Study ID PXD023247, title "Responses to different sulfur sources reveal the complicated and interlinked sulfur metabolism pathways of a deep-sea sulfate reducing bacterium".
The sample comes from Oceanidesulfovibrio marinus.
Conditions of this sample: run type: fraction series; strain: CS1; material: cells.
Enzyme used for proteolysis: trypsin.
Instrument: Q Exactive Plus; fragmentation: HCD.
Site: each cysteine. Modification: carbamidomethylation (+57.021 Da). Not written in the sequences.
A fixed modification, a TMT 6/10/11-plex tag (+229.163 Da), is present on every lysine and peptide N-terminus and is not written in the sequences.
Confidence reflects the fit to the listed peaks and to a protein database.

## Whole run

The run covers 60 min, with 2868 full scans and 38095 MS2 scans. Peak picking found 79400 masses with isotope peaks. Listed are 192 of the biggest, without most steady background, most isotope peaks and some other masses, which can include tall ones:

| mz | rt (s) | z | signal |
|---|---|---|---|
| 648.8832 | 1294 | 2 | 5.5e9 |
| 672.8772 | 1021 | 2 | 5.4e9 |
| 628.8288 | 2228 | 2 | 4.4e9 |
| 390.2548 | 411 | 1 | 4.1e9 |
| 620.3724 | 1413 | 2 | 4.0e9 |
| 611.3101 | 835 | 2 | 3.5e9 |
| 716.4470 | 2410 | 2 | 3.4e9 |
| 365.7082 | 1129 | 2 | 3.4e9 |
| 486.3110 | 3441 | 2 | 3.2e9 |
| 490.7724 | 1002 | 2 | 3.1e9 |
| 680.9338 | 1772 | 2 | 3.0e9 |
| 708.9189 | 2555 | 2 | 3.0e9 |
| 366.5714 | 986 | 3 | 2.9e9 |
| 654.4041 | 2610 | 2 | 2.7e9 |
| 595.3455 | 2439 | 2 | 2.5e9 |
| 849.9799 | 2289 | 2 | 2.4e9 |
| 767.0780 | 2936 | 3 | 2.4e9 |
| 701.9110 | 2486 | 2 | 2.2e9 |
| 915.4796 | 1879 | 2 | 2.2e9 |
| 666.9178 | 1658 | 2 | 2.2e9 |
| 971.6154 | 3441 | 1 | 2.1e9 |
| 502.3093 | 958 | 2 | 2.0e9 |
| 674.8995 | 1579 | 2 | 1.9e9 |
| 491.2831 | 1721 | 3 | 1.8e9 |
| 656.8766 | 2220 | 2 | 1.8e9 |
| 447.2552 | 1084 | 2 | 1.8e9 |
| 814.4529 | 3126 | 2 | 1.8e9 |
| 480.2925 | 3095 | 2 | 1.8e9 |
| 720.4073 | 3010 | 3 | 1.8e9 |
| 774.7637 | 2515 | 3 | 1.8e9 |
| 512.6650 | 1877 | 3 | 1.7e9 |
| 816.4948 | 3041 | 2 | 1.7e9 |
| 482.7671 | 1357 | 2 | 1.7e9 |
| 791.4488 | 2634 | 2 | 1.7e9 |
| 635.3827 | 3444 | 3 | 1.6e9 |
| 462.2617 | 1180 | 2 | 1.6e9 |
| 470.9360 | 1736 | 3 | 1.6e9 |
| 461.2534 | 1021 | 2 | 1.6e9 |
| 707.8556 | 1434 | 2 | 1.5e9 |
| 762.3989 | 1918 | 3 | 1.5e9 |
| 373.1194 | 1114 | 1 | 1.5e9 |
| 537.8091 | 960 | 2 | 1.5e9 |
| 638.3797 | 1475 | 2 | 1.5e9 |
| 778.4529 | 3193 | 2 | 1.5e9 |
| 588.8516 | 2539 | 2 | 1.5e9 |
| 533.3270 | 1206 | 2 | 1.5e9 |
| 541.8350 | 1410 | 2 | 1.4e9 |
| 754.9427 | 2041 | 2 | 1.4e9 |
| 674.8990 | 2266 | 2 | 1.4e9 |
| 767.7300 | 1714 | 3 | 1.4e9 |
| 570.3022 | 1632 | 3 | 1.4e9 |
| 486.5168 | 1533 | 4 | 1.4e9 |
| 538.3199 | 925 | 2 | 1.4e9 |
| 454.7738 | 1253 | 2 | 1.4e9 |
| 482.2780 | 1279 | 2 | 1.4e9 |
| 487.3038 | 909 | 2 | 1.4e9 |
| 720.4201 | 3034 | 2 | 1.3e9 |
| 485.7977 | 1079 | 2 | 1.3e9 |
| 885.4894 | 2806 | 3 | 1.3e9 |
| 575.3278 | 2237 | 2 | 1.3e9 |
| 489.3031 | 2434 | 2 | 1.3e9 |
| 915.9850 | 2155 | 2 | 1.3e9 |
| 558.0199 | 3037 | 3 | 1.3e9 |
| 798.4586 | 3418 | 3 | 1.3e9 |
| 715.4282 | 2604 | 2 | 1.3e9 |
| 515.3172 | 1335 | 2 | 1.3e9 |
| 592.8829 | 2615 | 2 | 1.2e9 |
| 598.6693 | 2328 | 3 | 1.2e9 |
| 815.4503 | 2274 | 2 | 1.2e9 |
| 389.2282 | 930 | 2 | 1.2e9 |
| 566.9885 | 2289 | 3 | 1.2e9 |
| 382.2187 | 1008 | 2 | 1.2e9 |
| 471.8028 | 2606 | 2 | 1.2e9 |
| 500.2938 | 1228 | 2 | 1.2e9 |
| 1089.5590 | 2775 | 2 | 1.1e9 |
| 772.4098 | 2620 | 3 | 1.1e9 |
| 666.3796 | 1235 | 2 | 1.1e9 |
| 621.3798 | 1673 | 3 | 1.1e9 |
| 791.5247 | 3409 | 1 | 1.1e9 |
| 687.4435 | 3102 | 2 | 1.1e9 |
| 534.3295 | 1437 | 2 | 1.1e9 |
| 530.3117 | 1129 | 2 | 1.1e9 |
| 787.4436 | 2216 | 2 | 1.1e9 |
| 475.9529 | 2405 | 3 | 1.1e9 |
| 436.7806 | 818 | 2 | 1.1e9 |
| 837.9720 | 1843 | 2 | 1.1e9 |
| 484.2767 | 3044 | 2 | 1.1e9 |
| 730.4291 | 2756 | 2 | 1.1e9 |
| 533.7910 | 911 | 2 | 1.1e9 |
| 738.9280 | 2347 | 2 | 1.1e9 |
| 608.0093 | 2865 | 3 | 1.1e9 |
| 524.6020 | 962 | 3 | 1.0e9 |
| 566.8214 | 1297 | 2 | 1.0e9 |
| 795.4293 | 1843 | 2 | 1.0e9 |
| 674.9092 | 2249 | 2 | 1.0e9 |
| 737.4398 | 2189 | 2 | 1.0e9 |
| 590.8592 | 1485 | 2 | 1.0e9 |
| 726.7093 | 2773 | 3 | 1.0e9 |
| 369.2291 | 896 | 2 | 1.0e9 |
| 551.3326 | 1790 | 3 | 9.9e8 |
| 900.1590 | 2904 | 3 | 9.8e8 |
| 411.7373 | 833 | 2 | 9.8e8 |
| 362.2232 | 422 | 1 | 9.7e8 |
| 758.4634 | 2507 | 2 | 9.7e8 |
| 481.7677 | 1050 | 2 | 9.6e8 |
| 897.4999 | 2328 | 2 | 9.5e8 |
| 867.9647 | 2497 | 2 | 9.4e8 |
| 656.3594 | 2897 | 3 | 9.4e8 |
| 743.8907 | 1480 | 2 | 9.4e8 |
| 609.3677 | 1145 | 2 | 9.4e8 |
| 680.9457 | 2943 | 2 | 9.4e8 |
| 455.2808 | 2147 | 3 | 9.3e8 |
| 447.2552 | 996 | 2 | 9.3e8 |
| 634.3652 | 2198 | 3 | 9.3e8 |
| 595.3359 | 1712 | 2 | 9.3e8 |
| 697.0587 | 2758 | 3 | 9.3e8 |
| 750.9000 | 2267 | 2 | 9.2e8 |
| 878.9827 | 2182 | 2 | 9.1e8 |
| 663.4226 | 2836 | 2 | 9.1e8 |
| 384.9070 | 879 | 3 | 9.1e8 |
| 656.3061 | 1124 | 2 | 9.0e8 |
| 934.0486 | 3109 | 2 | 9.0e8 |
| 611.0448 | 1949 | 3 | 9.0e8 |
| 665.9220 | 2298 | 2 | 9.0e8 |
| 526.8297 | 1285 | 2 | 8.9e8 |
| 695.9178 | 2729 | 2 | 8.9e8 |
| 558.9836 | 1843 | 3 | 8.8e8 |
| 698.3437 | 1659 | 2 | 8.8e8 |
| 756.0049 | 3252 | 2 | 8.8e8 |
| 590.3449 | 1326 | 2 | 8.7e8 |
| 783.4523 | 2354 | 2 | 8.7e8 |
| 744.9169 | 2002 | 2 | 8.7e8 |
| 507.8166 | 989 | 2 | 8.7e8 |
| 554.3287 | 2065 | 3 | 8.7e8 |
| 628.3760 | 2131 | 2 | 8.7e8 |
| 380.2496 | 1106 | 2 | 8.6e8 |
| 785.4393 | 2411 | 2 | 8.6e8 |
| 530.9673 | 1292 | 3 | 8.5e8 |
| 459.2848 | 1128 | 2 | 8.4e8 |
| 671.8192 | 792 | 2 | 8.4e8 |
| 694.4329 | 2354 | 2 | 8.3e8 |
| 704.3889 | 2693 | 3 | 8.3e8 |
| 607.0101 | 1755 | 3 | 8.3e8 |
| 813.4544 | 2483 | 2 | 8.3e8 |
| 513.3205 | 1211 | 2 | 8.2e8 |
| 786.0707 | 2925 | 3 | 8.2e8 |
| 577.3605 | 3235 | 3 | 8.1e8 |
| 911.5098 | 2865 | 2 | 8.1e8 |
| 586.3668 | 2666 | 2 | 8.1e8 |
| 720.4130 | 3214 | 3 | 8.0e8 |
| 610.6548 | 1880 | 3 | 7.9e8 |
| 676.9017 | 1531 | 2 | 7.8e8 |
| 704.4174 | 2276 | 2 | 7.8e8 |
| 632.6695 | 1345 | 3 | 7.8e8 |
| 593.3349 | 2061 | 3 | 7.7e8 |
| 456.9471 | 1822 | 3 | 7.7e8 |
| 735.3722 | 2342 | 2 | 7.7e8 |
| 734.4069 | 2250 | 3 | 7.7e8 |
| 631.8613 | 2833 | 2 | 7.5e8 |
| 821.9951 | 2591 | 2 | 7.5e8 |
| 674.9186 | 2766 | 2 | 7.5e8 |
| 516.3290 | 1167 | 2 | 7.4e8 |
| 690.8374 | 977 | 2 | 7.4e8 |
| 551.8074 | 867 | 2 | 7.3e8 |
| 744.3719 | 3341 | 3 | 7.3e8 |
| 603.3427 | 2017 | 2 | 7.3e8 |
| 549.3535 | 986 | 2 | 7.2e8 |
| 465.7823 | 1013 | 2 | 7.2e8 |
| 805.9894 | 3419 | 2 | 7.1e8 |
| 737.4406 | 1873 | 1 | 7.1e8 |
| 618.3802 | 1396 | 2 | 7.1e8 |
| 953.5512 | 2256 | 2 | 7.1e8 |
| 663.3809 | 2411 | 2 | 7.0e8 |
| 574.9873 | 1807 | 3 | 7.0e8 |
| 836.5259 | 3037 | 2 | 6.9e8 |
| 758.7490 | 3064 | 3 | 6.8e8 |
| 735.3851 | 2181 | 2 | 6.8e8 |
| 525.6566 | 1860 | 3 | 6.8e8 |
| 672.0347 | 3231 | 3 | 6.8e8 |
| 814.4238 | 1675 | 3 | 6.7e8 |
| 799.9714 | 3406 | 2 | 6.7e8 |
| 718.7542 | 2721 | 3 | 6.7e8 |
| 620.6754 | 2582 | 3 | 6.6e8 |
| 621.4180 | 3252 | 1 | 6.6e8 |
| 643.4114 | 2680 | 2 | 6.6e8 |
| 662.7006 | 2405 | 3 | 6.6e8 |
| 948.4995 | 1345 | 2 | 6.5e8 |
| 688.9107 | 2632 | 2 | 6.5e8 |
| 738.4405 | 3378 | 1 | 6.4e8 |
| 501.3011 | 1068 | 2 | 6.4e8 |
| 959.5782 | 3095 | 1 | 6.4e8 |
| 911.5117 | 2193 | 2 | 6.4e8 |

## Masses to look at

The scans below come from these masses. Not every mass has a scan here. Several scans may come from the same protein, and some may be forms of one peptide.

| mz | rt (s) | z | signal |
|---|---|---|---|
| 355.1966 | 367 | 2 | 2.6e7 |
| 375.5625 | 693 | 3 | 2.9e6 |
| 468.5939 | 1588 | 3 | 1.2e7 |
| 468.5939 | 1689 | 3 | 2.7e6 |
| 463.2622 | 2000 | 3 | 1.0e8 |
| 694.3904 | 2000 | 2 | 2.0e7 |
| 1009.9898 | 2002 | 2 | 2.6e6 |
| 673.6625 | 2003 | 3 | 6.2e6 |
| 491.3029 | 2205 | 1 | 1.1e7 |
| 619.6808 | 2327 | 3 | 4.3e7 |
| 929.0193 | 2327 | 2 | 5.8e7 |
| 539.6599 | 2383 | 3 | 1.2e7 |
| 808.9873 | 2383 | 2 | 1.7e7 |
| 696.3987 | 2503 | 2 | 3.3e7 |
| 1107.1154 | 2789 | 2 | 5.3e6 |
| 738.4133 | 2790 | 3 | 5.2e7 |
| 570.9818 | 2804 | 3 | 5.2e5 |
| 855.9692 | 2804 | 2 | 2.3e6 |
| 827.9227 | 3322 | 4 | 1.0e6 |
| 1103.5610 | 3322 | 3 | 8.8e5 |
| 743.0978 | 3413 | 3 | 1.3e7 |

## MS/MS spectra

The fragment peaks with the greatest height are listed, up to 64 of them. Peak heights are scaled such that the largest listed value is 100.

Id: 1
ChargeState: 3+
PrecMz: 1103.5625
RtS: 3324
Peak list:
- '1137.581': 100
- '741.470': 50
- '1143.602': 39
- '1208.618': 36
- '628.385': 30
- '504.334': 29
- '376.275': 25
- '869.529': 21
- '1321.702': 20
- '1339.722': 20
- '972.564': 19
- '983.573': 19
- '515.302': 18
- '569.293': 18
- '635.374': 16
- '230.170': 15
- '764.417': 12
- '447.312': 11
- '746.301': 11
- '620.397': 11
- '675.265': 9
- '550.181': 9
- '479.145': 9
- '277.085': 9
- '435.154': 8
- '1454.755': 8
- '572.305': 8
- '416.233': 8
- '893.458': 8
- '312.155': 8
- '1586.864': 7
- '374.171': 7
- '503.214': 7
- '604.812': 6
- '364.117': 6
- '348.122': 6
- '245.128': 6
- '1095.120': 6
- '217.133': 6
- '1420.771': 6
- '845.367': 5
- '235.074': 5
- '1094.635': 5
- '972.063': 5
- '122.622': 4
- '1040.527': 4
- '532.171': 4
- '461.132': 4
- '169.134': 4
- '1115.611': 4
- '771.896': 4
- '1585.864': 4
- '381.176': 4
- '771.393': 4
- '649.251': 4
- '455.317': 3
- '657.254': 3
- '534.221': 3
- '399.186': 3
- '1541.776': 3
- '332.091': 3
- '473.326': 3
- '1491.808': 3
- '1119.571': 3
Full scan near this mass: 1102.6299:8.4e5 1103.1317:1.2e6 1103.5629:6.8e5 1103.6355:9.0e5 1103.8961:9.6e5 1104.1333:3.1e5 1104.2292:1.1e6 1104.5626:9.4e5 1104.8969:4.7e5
Sequence: GEVLIQNCPVDSM[Oxidation]EAVLAPFEEMGAK, high
Protein: UDP-N-acetylglucosamine 1-carboxyvinyltransferase (murA, A0ABX6NIE7)
Assigned peaks:
- 217.13: int PF-CO
- 230.17: whole tag
- 235.07: int SM[Oxidation]
- 245.13: int PF
- 277.09: int M[Oxidation]E
- 312.16: int PVD
- 348.12: int M[Oxidation]EA
- 364.12: int SM[Oxidation]E
- 374.17: int PFE
- 376.28: y1
- 399.19: int PVDS
- 416.23: b2
- 435.15: int SM[Oxidation]EA
- 447.31: y2
- 479.15: int DSM[Oxidation]E
- 503.21: int PFEE
- 504.33: y3
- 515.30: b3
- 569.29: y8 2+
- 604.81: y9 2+
- 628.39: b4
- 635.37: y4
- 675.27: int PVDSM[Oxidation]E
- 741.47: b5
- 764.42: y5
- 869.53: b6
- 893.46: y6
- 983.57: b7
- 1040.53: y7
- 1115.61: a8
- 1119.57: y8-H2O
- 1137.58: y8
- 1143.60: b8
- 1208.62: y9
- 1321.70: y10
- 1339.72: b10
- 1420.77: y11
- 1454.76: b11
- 1491.81: y12
- 1541.78: b12

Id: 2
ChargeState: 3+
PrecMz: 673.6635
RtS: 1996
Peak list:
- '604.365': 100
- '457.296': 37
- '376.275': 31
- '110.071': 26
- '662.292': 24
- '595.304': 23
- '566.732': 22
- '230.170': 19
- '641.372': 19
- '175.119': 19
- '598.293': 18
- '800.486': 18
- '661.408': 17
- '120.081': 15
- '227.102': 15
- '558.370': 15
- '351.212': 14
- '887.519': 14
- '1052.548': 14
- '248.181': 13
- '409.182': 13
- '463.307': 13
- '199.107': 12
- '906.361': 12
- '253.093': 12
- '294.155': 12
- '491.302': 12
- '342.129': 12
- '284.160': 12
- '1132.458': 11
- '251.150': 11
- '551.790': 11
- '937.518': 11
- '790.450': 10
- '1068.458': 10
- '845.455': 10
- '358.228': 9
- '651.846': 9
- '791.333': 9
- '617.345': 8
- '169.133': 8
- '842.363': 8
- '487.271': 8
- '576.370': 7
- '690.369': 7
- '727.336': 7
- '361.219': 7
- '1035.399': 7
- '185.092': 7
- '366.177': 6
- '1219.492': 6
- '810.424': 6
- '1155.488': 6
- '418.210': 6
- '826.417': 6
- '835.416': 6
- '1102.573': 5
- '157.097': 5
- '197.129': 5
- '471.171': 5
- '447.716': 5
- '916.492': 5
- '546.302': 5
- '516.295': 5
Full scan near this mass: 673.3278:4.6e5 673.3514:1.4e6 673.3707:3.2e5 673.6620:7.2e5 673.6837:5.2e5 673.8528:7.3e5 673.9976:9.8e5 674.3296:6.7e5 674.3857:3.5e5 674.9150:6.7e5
Sequence: GAVFPVSPEDEPNM[Oxidation]ER, high
Protein: GTP cyclohydrolase 1 type 2 homolog (DQK91_07105, A0A6P1ZIW4)
Assigned peaks:
- 120.08: Imm-F
- 175.12: y1
- 230.17: whole tag
- 284.16: int PVS
- 342.13: int PED
- 358.23: b2
- 457.30: b3
- 471.17: int PEDE
- 566.73: y9 2+
- 576.37: a4
- 598.29: y5-CH4SO
- 604.37: b4
- 662.29: y5
- 727.34: y6-CH4SO
- 791.33: y6
- 800.49: b6
- 842.36: y7-CH4SO
- 887.52: b7
- 906.36: y7
- 1035.40: y8
- 1068.46: y9-CH4SO
- 1132.46: y9
- 1155.49: y10-CH4SO
- 1219.49: y10

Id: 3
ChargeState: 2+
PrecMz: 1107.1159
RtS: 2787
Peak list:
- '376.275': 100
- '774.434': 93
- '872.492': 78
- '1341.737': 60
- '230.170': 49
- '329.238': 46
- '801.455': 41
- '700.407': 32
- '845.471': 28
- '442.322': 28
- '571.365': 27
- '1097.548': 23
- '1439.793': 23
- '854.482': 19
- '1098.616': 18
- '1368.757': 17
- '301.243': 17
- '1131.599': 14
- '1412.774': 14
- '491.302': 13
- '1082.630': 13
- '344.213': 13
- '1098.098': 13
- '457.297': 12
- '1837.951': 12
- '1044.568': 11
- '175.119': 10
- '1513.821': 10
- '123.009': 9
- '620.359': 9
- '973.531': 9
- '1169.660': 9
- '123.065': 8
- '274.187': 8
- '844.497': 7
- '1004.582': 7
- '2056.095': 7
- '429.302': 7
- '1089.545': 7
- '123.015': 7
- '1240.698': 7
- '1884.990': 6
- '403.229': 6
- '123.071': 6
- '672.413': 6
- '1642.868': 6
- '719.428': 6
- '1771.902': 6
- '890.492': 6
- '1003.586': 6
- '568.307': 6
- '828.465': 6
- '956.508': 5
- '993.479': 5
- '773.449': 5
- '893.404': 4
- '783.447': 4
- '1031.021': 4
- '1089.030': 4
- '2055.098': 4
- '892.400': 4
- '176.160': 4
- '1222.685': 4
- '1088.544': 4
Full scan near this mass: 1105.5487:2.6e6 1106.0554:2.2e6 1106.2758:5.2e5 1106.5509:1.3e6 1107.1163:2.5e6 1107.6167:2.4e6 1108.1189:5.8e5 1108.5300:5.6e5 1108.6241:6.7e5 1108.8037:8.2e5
Sequence: VIEETAPLSAQAPWDK, high
Protein: GTP cyclohydrolase 1 type 2 homolog (DQK91_07105, A0A6P1ZIW4)
Assigned peaks:
- 230.17: whole tag
- 301.24: a1
- 329.24: b1
- 376.28: y1
- 442.32: b2
- 491.30: y2
- 568.31: int PLSAQA
- 571.37: b3
- 672.41: a4
- 700.41: b4
- 774.43: y4
- 783.45: b5-H2O
- 801.46: b5
- 844.50: a6
- 845.47: y5
- 854.48: b6-H2O
- 872.49: b6
- 956.51: y6-NH3
- 973.53: y6
- 1044.57: y7
- 1082.63: b8
- 1131.60: y8
- 1169.66: b9
- 1222.69: b10-H2O
- 1240.70: b10
- 1341.74: y10
- 1368.76: b11
- 1412.77: y11
- 1439.79: b12
- 1513.82: y12
- 1642.87: y13
- 1771.90: y14
- 1837.95: b15
- 1884.99: y15

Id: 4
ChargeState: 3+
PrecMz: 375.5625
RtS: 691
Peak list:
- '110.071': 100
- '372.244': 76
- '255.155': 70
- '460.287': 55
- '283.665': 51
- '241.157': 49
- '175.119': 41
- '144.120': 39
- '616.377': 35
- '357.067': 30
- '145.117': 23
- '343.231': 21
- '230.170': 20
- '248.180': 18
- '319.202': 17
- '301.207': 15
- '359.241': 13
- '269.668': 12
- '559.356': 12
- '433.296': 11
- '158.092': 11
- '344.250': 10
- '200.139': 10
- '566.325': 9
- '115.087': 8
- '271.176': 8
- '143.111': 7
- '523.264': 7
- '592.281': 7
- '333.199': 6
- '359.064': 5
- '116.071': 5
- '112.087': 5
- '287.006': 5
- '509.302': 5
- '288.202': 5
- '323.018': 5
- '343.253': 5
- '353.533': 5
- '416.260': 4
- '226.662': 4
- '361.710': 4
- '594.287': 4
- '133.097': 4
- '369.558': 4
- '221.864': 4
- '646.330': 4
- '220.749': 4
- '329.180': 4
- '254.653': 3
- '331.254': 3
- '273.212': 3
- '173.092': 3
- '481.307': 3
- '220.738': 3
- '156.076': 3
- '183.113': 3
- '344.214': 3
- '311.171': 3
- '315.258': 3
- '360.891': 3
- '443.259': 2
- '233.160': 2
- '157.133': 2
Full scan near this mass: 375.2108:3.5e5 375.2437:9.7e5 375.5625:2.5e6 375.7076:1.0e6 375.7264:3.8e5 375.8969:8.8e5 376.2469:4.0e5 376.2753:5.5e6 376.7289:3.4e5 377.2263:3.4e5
Sequence: AAHGVTAIR, high
Protein: UDP-N-acetylglucosamine 1-carboxyvinyltransferase (murA, A0ABX6NIE7)
Assigned peaks:
- 110.07: Imm-H
- 112.09: Imm-R-NH3
- 158.09: y1-NH3
- 173.09: int TA
- 175.12: y1
- 230.17: whole tag
- 255.16: b3 2+
- 271.18: y2-NH3
- 273.21: a1
- 283.67: b4 2+
- 288.20: y2
- 301.21: b1
- 329.18: int GVTA
- 333.20: b5 2+
- 344.25: a2
- 359.24: y3
- 369.56: precursor-H2O 3+
- 372.24: b2
- 443.26: y4-NH3
- 460.29: y4
- 481.31: a3
- 509.30: b3
- 559.36: y5
- 566.33: b4
- 616.38: y6

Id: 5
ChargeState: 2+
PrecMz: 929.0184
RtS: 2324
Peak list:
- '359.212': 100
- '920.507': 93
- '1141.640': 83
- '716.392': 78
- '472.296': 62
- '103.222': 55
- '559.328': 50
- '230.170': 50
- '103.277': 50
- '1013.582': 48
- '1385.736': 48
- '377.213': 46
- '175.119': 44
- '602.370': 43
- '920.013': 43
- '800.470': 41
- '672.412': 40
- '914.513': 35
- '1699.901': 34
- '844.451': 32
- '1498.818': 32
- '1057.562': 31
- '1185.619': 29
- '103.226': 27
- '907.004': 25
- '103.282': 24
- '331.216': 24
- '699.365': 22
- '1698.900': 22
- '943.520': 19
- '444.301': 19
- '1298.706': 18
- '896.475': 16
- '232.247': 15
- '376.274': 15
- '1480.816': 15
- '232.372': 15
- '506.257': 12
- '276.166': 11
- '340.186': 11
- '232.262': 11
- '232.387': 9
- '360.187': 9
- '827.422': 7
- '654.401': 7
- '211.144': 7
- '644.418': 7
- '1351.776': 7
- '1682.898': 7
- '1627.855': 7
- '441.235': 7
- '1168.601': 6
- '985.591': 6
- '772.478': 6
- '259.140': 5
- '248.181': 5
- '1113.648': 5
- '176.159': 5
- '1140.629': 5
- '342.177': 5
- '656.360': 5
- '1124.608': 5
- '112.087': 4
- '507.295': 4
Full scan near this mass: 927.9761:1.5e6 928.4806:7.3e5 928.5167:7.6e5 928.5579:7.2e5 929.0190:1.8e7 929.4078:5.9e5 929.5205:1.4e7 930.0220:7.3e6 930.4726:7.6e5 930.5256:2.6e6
Sequence: ELSLQNVQPLETTR, high
Protein: GTP cyclohydrolase 1 type 2 homolog (DQK91_07105, A0A6P1ZIW4)
Assigned peaks:
- 112.09: Imm-R-NH3
- 175.12: y1
- 211.14: int PL
- 230.17: whole tag
- 259.14: y2-NH3
- 276.17: y2
- 331.22: a1
- 340.19: int PLE
- 342.18: int QNV
- 359.21: b1
- 360.19: y3-NH3
- 377.21: y3
- 441.24: int PLET
- 444.30: a2
- 472.30: b2
- 506.26: y4
- 559.33: b3
- 644.42: a4
- 654.40: b4-H2O
- 672.41: b4
- 699.37: y6-NH3
- 716.39: y6
- 772.48: a5
- 800.47: b5
- 827.42: y7-NH3
- 844.45: y7
- 914.51: b6
- 920.01: precursor-H2O 2+
- 920.51: precursor-NH3 2+
- 943.52: y8
- 985.59: a7
- 1013.58: b7
- 1057.56: y9
- 1113.65: a8
- 1124.61: b8-NH3
- 1141.64: b8
- 1168.60: y10-NH3
- 1185.62: y10
- 1298.71: y11
- 1351.78: b10
- 1385.74: y12
- 1480.82: b11
- 1498.82: y13
- 1682.90: b13

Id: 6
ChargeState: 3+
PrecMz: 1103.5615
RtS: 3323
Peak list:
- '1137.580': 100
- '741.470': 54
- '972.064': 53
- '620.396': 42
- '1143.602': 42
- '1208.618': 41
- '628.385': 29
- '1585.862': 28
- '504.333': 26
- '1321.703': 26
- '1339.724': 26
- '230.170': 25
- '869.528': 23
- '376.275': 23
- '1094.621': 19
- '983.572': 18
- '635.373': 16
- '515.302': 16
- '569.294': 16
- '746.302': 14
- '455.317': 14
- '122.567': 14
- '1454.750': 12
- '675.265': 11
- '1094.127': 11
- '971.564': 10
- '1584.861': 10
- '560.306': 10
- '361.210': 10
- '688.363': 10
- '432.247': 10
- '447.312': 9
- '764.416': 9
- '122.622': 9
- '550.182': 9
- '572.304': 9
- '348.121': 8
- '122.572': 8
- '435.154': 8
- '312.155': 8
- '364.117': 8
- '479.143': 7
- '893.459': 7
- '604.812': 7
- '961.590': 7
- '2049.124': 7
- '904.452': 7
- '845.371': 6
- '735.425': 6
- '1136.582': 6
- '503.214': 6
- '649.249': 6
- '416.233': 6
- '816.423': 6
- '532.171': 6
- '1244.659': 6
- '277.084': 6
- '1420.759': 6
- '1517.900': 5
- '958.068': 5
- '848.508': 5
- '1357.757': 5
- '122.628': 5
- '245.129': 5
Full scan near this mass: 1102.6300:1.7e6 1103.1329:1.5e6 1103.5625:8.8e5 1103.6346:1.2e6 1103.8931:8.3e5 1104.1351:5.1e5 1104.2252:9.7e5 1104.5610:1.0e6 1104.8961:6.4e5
Same precursor as scan 1 and at about the same time. Recurring here: scan 1's y5, y6, y8, y8 2+, y9, y9 2+, y10 and y11.
Sequence: GEVLIQNCPVDSM[Oxidation]EAVLAPFEEMGAK, high
Protein: UDP-N-acetylglucosamine 1-carboxyvinyltransferase (murA, A0ABX6NIE7)
Assigned peaks:
- 230.17: whole tag
- 245.13: int PF
- 277.08: int M[Oxidation]E
- 312.16: int PVD
- 348.12: int M[Oxidation]EA
- 364.12: int SM[Oxidation]E
- 376.28: y1
- 416.23: b2
- 435.15: int SM[Oxidation]EA
- 447.31: y2
- 479.14: int DSM[Oxidation]E
- 503.21: int PFEE
- 504.33: y3
- 515.30: b3
- 569.29: y8 2+
- 604.81: y9 2+
- 628.39: b4
- 635.37: y4
- 675.27: int PVDSM[Oxidation]E
- 741.47: b5
- 764.42: y5
- 869.53: b6
- 893.46: y6
- 983.57: b7
- 1137.58: y8
- 1143.60: b8
- 1208.62: y9
- 1321.70: y10
- 1339.72: b10
- 1420.76: y11
- 1454.75: b11

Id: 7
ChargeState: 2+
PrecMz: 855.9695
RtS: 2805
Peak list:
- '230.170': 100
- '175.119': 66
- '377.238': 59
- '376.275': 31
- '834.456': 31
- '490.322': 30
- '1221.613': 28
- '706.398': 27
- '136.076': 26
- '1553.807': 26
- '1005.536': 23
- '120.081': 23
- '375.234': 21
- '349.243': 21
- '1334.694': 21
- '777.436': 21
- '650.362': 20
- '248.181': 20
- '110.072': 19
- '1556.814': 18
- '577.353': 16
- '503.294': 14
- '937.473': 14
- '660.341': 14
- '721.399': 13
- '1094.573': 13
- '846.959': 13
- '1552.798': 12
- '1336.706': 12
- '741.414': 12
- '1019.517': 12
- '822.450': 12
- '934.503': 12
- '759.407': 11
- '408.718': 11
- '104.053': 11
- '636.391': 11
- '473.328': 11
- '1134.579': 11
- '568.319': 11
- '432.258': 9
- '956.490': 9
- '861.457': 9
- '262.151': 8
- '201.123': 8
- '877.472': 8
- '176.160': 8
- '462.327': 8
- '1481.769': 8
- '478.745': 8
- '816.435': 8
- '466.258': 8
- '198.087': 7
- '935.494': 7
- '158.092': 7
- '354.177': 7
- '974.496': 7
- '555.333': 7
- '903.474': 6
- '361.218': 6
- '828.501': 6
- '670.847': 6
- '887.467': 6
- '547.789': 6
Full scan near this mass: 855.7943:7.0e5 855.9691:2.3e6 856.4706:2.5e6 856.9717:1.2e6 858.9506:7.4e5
Sequence: FLSEAGPYLETVR, high
Protein: GTP cyclohydrolase 1 type 2 homolog (DQK91_07105, A0A6P1ZIW4)
Assigned peaks:
- 120.08: Imm-F
- 136.08: Imm-Y
- 158.09: y1-NH3
- 175.12: y1
- 201.12: int LS
- 230.17: whole tag
- 349.24: a1
- 375.23: y3
- 377.24: b1
- 462.33: a2
- 490.32: b2
- 577.35: b3
- 706.40: b4
- 777.44: b5
- 834.46: b6
- 846.96: precursor-H2O 2+
- 877.47: y7
- 934.50: y8
- 1005.54: y9
- 1094.57: b8
- 1134.58: y10
- 1221.61: y11
- 1334.69: y12
- 1336.71: b10

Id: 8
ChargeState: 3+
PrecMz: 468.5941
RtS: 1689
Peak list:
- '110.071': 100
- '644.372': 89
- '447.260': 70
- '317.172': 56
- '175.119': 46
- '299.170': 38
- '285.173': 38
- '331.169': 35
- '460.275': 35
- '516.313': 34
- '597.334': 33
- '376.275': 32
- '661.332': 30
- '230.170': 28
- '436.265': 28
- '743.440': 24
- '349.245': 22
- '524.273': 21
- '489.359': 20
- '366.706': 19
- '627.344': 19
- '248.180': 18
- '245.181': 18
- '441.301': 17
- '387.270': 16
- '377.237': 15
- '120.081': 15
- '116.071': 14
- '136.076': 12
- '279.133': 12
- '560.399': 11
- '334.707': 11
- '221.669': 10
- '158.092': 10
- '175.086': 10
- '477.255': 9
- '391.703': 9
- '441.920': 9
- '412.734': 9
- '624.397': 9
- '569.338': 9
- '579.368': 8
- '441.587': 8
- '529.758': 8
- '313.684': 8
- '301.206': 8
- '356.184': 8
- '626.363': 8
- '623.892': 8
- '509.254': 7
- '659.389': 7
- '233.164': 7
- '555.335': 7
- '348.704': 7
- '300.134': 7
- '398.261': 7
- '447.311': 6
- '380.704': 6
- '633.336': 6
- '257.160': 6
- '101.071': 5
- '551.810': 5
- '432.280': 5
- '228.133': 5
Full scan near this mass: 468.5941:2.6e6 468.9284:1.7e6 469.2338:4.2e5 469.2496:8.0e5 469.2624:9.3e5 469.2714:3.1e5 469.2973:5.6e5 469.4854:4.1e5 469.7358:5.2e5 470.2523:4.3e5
Sequence: FM[Oxidation]HVQELVR, high
Protein: UDP-N-acetylglucosamine 1-carboxyvinyltransferase (murA, A0ABX6NIE7)
Assigned peaks:
- 101.07: Imm-Q
- 110.07: Imm-H
- 120.08: Imm-F
- 158.09: y1-NH3
- 175.12: y1
- 228.13: int VQ
- 230.17: whole tag
- 257.16: y2-NH3
- 313.68: y5-H2O 2+
- 331.17: b3 2+
- 349.25: a1
- 377.24: b1
- 380.70: b4 2+
- 387.27: y3
- 447.26: precursor-CH4SO 3+
- 460.28: b2-CH4SO
- 509.25: b6 2+
- 516.31: y4
- 524.27: b2
- 597.33: b3-CH4SO
- 626.36: y5-H2O
- 627.34: y5-NH3
- 633.34: a3
- 644.37: y5
- 661.33: b3
- 743.44: y6

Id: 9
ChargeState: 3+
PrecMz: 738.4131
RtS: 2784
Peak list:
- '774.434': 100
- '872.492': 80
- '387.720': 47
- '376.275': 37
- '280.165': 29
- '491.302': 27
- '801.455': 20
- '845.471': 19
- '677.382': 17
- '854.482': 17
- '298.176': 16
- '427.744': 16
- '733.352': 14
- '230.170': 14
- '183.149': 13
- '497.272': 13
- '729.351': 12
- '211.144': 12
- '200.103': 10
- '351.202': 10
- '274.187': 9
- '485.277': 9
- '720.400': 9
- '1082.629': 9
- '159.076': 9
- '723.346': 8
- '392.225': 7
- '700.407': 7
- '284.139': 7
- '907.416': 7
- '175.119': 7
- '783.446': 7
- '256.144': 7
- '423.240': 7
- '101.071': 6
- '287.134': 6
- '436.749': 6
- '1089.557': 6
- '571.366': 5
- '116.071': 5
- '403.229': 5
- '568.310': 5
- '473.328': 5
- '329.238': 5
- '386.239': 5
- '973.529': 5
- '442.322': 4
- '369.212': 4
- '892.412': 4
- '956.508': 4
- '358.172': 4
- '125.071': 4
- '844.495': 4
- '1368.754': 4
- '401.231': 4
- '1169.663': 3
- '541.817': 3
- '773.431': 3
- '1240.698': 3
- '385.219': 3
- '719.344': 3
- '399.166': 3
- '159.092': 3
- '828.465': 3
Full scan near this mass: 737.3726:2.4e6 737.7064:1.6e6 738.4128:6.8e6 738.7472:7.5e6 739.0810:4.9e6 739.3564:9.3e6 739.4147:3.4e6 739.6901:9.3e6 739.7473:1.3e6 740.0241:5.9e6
Same neutral mass as scan 3, in a different charge state and at about the same time. Shared peaks include scan 3's b9, b10, b11, y1, y2, y4, y5 and y6.
Sequence: VIEETAPLSAQAPWDK, high
Protein: GTP cyclohydrolase 1 type 2 homolog (DQK91_07105, A0A6P1ZIW4)
Assigned peaks:
- 101.07: Imm-Q
- 159.08: int SA
- 159.09: Imm-W
- 183.15: int PL-CO
- 200.10: int AQ
- 211.14: int PL
- 230.17: whole tag
- 256.14: int PW-CO
- 280.17: int PLS-H2O
- 284.14: int PW
- 287.13: int SAQ
- 298.18: int PLS
- 329.24: b1
- 358.17: int SAQA
- 369.21: int APLS
- 376.28: y1
- 387.72: y4 2+
- 399.17: int PWD
- 423.24: y5 2+
- 442.32: b2
- 491.30: y2
- 497.27: int PLSAQ
- 568.31: int PLSAQA
- 571.37: b3
- 677.38: y3
- 700.41: b4
- 774.43: y4
- 783.45: b5-H2O
- 801.46: b5
- 844.50: a6
- 845.47: y5
- 854.48: b6-H2O
- 872.49: b6
- 956.51: y6-NH3
- 973.53: y6
- 1082.63: b8
- 1169.66: b9
- 1240.70: b10
- 1368.75: b11

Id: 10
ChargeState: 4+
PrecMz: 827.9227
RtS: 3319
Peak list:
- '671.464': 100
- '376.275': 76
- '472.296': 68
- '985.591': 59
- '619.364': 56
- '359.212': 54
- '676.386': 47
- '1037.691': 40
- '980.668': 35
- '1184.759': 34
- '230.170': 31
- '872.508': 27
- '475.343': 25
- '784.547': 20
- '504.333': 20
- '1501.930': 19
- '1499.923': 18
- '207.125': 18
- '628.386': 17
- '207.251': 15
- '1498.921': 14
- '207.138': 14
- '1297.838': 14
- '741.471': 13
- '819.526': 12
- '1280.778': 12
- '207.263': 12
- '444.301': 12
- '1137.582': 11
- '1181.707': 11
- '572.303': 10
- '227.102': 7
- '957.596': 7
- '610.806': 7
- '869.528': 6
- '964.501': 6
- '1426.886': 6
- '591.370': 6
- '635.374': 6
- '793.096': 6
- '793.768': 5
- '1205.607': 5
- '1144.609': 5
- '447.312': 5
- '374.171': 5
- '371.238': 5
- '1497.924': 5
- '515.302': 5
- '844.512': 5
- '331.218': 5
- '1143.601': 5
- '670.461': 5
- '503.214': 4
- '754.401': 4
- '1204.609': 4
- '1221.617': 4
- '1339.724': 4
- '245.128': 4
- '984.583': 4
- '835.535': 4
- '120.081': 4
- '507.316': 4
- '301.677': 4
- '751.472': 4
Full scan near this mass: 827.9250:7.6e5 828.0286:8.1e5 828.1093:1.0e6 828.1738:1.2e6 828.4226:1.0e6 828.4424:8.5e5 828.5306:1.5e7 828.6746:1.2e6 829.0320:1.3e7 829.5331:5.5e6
The same neutral mass as scan 6, at another charge and at about the same time. Shared peaks include scan 6's b6, b8, b10, y1, y2, y3, y4 and y8.
Sequence: GEVLIQNCPVDSM[Oxidation]EAVLAPFEEMGAK, fairly high
Protein: UDP-N-acetylglucosamine 1-carboxyvinyltransferase (murA, A0ABX6NIE7)
Assigned peaks:
- 120.08: Imm-F
- 230.17: whole tag
- 376.28: y1
- 447.31: y2
- 504.33: y3
- 515.30: b3
- 628.39: b4
- 635.37: y4
- 741.47: b5
- 869.53: b6
- 1137.58: y8
- 1143.60: b8
- 1144.61: b8 isotope
- 1339.72: b10
Likely also present: EIFGPVLPVVK, charge 2, m/z 828.53; its peaks: b2 472.30, y2 475.34, b3 619.36, y4 671.46, b4 676.39, y5 784.55, b6 872.51, y7 980.67, b7 985.59, y8 1037.69, b9 1181.71, y9 1184.76, b10 1280.78, y10 1297.84

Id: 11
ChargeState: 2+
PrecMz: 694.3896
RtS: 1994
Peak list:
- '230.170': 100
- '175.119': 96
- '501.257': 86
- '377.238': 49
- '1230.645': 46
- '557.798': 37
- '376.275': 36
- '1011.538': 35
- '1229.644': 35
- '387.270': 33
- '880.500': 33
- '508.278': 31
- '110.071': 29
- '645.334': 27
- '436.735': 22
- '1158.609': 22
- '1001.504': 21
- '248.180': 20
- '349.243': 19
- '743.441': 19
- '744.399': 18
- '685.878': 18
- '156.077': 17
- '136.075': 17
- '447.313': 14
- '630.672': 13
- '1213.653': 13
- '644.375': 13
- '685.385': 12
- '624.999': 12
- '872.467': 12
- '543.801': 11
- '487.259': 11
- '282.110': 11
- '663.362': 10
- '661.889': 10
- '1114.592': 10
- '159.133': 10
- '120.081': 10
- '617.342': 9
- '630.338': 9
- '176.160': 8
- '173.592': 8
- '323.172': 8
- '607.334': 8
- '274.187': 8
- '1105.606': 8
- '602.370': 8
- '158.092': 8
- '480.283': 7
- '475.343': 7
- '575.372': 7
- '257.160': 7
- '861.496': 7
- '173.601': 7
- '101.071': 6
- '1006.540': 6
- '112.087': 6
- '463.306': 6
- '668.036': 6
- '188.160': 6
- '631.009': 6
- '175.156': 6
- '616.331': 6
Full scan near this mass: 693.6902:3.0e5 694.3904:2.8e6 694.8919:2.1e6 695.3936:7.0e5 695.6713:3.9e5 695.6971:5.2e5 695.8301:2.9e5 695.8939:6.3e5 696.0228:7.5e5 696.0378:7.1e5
Against scan 8, this peptide measures about 16.00 Da lighter. The peaks in common include scan 8's b1, y1, y3, y5 and y6. Moved by the same mass, divided by the ion's charge: scan 8's b2 to 508.28, b3 to 645.33, b6 2+ to 501.26.
Sequence: FMHVQELVR, high
Protein: UDP-N-acetylglucosamine 1-carboxyvinyltransferase (murA, A0ABX6NIE7)
Assigned peaks:
- 101.07: Imm-Q
- 110.07: Imm-H
- 112.09: Imm-R-NH3
- 120.08: Imm-F
- 158.09: y1-NH3
- 175.12: y1
- 230.17: whole tag
- 257.16: y2-NH3
- 274.19: y2
- 349.24: a1
- 377.24: b1
- 387.27: y3
- 436.74: b5 2+
- 480.28: a2
- 501.26: b6 2+
- 508.28: b2
- 557.80: b7 2+
- 607.33: b8 2+
- 617.34: a3
- 644.38: y5
- 645.33: b3
- 685.39: precursor-H2O 2+
- 685.88: precursor-NH3 2+
- 743.44: y6
- 744.40: b4
- 872.47: b5
- 880.50: y7
- 1001.50: b6
- 1011.54: y8
- 1114.59: b7
- 1213.65: b8

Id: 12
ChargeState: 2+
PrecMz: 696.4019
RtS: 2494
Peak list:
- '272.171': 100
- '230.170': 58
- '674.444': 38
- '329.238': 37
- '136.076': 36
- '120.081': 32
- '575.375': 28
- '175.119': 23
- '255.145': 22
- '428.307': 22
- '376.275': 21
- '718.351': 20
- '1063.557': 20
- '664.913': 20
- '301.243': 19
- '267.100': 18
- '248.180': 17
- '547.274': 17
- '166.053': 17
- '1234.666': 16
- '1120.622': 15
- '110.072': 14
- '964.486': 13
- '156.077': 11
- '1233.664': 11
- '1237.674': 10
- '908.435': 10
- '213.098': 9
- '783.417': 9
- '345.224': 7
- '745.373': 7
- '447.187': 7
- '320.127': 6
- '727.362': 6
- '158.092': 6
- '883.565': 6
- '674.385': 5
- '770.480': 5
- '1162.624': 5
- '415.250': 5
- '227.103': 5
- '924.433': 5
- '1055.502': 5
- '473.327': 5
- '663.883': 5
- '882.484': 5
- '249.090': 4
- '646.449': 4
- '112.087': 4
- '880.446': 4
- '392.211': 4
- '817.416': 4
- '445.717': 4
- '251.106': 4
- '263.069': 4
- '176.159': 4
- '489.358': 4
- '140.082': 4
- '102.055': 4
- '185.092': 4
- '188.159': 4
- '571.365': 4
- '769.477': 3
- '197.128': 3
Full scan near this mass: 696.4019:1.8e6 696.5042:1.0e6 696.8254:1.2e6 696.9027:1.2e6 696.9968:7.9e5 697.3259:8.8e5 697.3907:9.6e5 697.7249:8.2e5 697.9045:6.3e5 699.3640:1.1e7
Sequence: VVFVPGYEPR, high
Protein: GTP cyclohydrolase 1 type 2 homolog (DQK91_07105, A0A6P1ZIW4)
Assigned peaks:
- 102.06: Imm-E
- 112.09: Imm-R-NH3
- 120.08: Imm-F
- 136.08: Imm-Y
- 158.09: y1-NH3
- 175.12: y1
- 197.13: int VP
- 227.10: int EP
- 230.17: whole tag
- 255.15: y2-NH3
- 272.17: y2
- 301.24: a1
- 329.24: b1
- 428.31: b2
- 447.19: int PGYE
- 575.38: b3
- 646.45: a4
- 674.44: b4
- 718.35: y6
- 817.42: y7
- 964.49: y8
- 1063.56: y9
- 1120.62: b8

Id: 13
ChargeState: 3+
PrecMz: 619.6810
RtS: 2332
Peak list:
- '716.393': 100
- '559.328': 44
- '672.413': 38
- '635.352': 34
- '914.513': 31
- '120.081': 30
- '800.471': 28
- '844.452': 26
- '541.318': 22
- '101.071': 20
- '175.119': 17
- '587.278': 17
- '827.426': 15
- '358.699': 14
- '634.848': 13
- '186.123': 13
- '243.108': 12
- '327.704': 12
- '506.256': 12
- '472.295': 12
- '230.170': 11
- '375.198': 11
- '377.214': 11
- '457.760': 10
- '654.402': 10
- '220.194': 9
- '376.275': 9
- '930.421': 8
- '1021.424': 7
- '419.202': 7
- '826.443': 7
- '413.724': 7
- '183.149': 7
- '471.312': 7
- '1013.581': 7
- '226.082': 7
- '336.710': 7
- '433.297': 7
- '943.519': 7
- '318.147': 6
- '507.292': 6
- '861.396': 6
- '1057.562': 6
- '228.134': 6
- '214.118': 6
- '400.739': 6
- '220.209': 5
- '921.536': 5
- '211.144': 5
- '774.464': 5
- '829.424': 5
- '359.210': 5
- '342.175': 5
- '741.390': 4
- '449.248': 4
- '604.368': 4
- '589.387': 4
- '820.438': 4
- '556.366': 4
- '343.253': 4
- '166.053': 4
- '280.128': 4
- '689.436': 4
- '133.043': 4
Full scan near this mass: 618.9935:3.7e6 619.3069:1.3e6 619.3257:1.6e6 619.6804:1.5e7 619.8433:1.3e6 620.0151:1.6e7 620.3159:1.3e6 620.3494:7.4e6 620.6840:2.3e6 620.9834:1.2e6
Same neutral mass as scan 5, at another charge and at about the same time. Shared peaks include scan 5's b7, y1, y3, y4, y6, y7, y8 and y9.
Sequence: ELSLQNVQPLETTR, high
Protein: GTP cyclohydrolase 1 type 2 homolog (DQK91_07105, A0A6P1ZIW4)
Assigned peaks:
- 101.07: Imm-Q
- 175.12: y1
- 183.15: int PL-CO
- 186.12: int NV-CO
- 211.14: int PL
- 214.12: int NV
- 228.13: int VQ
- 230.17: whole tag
- 243.11: int QN
- 342.18: int QNV
- 358.70: y6 2+
- 359.21: b1
- 377.21: y3
- 413.72: y7-H2O 2+
- 472.30: b2
- 506.26: y4
- 541.32: b3-H2O
- 559.33: b3
- 654.40: b4-H2O
- 672.41: b4
- 716.39: y6
- 800.47: b5
- 826.44: y7-H2O
- 827.43: y7-NH3
- 844.45: y7
- 914.51: b6
- 943.52: y8
- 1013.58: b7
- 1057.56: y9

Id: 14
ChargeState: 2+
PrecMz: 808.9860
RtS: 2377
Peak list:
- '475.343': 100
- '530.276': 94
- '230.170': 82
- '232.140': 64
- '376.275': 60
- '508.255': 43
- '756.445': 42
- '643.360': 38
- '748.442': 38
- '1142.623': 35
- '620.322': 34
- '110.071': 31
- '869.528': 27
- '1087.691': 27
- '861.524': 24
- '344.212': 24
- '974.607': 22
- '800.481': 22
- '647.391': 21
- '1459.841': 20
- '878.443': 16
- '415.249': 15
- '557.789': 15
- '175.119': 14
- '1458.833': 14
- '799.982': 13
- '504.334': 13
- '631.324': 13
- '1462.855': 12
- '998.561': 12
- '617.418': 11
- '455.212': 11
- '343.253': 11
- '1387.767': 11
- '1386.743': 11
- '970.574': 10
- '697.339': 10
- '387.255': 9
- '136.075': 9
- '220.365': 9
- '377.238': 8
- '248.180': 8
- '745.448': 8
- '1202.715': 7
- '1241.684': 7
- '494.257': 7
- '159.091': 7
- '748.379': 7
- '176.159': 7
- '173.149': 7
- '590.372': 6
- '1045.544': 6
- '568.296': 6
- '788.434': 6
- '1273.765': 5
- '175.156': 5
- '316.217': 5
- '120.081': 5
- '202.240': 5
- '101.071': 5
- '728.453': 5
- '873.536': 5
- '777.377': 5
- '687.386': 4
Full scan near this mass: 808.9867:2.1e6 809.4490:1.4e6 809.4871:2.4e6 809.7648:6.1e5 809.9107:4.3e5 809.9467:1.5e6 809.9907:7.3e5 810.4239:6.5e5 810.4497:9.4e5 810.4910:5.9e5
Sequence: NADILITGDVK, high
Protein: GTP cyclohydrolase 1 type 2 homolog (DQK91_07105, A0A6P1ZIW4)
Assigned peaks:
- 230.17: whole tag
- 316.22: a1
- 344.21: b1
- 376.28: y1
- 387.26: a2
- 415.25: b2
- 475.34: y2
- 530.28: b3
- 590.37: y3
- 643.36: b4
- 647.39: y4
- 728.45: a5
- 748.44: y5
- 756.45: b5
- 799.98: precursor-H2O 2+
- 800.48: precursor-H2O 2+ isotope
- 861.52: y6
- 869.53: b6
- 970.57: b7
- 974.61: y7
- 1087.69: y8
- 1142.62: b9
- 1202.72: y9
- 1241.68: b10
- 1273.77: y10

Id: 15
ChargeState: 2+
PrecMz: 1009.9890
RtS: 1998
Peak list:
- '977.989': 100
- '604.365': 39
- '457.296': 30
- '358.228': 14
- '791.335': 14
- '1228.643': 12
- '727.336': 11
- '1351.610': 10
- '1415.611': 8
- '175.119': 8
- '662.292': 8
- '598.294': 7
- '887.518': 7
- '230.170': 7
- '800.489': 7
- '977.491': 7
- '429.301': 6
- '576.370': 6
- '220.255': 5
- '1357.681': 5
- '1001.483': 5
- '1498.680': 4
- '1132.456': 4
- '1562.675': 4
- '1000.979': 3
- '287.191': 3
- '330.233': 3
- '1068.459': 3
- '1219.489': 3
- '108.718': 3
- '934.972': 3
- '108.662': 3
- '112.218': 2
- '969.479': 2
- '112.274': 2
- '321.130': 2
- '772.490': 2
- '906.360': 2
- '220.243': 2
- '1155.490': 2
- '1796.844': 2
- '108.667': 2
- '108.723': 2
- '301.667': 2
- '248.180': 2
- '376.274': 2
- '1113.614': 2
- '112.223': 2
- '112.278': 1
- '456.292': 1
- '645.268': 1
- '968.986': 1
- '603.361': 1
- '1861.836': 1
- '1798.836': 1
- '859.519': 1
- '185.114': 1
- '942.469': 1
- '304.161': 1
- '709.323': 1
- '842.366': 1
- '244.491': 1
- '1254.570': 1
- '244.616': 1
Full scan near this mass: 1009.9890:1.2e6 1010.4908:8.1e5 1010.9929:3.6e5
The same neutral mass as scan 2, in a different charge state and at about the same time. Recurring here: that scan's b6, b7, y1, y5, y6, y7, y9 and y10.
Sequence: GAVFPVSPEDEPNM[Oxidation]ER, high
Protein: GTP cyclohydrolase 1 type 2 homolog (DQK91_07105, A0A6P1ZIW4)
Assigned peaks:
- 175.12: y1
- 230.17: whole tag
- 287.19: b1
- 304.16: y2
- 330.23: a2
- 358.23: b2
- 429.30: a3
- 457.30: b3
- 576.37: a4
- 598.29: y5-CH4SO
- 604.37: b4
- 645.27: y5-NH3
- 662.29: y5
- 727.34: y6-CH4SO
- 772.49: a6
- 791.34: y6
- 800.49: b6
- 842.37: y7-CH4SO
- 859.52: a7
- 887.52: b7
- 906.36: y7
- 977.99: precursor-CH4SO 2+
- 1000.98: precursor-H2O 2+
- 1001.48: precursor-H2O 2+ isotope
- 1068.46: y9-CH4SO
- 1113.61: b9
- 1132.46: y9
- 1155.49: y10-CH4SO
- 1219.49: y10
- 1228.64: b10
- 1351.61: y12-CH4SO
- 1357.68: b11
- 1415.61: y12
- 1498.68: y13-CH4SO
- 1562.68: y13

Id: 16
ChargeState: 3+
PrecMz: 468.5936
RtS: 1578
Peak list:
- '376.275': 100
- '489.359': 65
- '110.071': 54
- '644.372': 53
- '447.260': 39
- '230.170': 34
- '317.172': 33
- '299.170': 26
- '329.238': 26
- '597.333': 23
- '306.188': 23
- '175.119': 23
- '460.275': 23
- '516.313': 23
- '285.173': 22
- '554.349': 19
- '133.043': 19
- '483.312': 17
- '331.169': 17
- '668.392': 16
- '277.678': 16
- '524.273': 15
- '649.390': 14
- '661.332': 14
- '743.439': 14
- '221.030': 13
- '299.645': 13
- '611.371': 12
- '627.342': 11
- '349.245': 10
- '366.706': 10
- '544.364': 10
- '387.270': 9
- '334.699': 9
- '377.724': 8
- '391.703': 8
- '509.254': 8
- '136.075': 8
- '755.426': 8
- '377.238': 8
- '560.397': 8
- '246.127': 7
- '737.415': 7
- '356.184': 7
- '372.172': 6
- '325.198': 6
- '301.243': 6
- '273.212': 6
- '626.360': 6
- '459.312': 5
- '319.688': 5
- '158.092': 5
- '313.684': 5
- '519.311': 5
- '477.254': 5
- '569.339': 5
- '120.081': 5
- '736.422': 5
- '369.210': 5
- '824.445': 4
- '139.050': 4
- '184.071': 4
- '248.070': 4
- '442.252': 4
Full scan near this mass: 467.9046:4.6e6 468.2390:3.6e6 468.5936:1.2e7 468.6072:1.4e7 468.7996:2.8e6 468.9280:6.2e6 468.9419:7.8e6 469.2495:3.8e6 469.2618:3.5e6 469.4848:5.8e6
Same precursor as scan 8, but 2 min earlier. Shared peaks include scan 8's b3, b3 2+, b6 2+, y1, y3, y4, y5 and y6.
Sequence: FM[Oxidation]HVQELVR, high
Protein: UDP-N-acetylglucosamine 1-carboxyvinyltransferase (murA, A0ABX6NIE7)
Assigned peaks:
- 110.07: Imm-H
- 120.08: Imm-F
- 158.09: y1-NH3
- 175.12: y1
- 230.17: whole tag
- 313.68: y5-H2O 2+
- 331.17: b3 2+
- 349.25: a1
- 377.24: b1
- 387.27: y3
- 447.26: precursor-CH4SO 3+
- 460.28: b2-CH4SO
- 509.25: b6 2+
- 516.31: y4
- 524.27: b2
- 597.33: b3-CH4SO
- 626.36: y5-H2O
- 627.34: y5-NH3
- 644.37: y5
- 661.33: b3
- 743.44: y6

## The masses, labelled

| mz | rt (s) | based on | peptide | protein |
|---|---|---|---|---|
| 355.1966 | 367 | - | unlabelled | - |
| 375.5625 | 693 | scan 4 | AAHGVTAIR | murA |
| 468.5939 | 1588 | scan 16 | FM[Oxidation]HVQELVR | murA |
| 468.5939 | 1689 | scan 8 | FM[Oxidation]HVQELVR | murA |
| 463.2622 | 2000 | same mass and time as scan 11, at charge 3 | FMHVQELVR | murA |
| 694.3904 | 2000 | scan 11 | FMHVQELVR | murA |
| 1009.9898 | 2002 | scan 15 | GAVFPVSPEDEPNM[Oxidation]ER | GTP cyclohydrolase 1 type 2 homolog (A0A6P1ZIW4) |
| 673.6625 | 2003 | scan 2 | GAVFPVSPEDEPNM[Oxidation]ER | GTP cyclohydrolase 1 type 2 homolog (A0A6P1ZIW4) |
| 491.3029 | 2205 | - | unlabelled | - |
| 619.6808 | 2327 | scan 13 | ELSLQNVQPLETTR | GTP cyclohydrolase 1 type 2 homolog (A0A6P1ZIW4) |
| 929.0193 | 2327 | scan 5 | ELSLQNVQPLETTR | GTP cyclohydrolase 1 type 2 homolog (A0A6P1ZIW4) |
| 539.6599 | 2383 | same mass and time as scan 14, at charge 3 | NADILITGDVK | GTP cyclohydrolase 1 type 2 homolog (A0A6P1ZIW4) |
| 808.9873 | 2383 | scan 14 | NADILITGDVK | GTP cyclohydrolase 1 type 2 homolog (A0A6P1ZIW4) |
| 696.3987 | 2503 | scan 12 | VVFVPGYEPR | GTP cyclohydrolase 1 type 2 homolog (A0A6P1ZIW4) |
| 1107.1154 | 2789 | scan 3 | VIEETAPLSAQAPWDK | GTP cyclohydrolase 1 type 2 homolog (A0A6P1ZIW4) |
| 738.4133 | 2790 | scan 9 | VIEETAPLSAQAPWDK | GTP cyclohydrolase 1 type 2 homolog (A0A6P1ZIW4) |
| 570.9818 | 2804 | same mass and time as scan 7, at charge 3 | FLSEAGPYLETVR | GTP cyclohydrolase 1 type 2 homolog (A0A6P1ZIW4) |
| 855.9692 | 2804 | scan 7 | FLSEAGPYLETVR | GTP cyclohydrolase 1 type 2 homolog (A0A6P1ZIW4) |
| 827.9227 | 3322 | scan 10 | GEVLIQNCPVDSM[Oxidation]EAVLAPFEEMGAK | murA |
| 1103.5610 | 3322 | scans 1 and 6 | GEVLIQNCPVDSM[Oxidation]EAVLAPFEEMGAK | murA |
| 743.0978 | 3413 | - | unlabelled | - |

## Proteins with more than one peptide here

- Scans 1, 4, 6, 8, 10, 11 and 16: 3 peptides of UDP-N-acetylglucosamine 1-carboxyvinyltransferase (murA, A0ABX6NIE7). These scans cover residues 250-275, 334-342 and 384-392 of its 420 residues.
- Scans 2, 3, 5, 7, 9, 12, 13, 14 and 15: 6 peptides of GTP cyclohydrolase 1 type 2 homolog (DQK91_07105, A0A6P1ZIW4). These scans cover residues 9-24, 76-88, 118-131, 137-152, 277-287 and 331-340 of its 349 residues.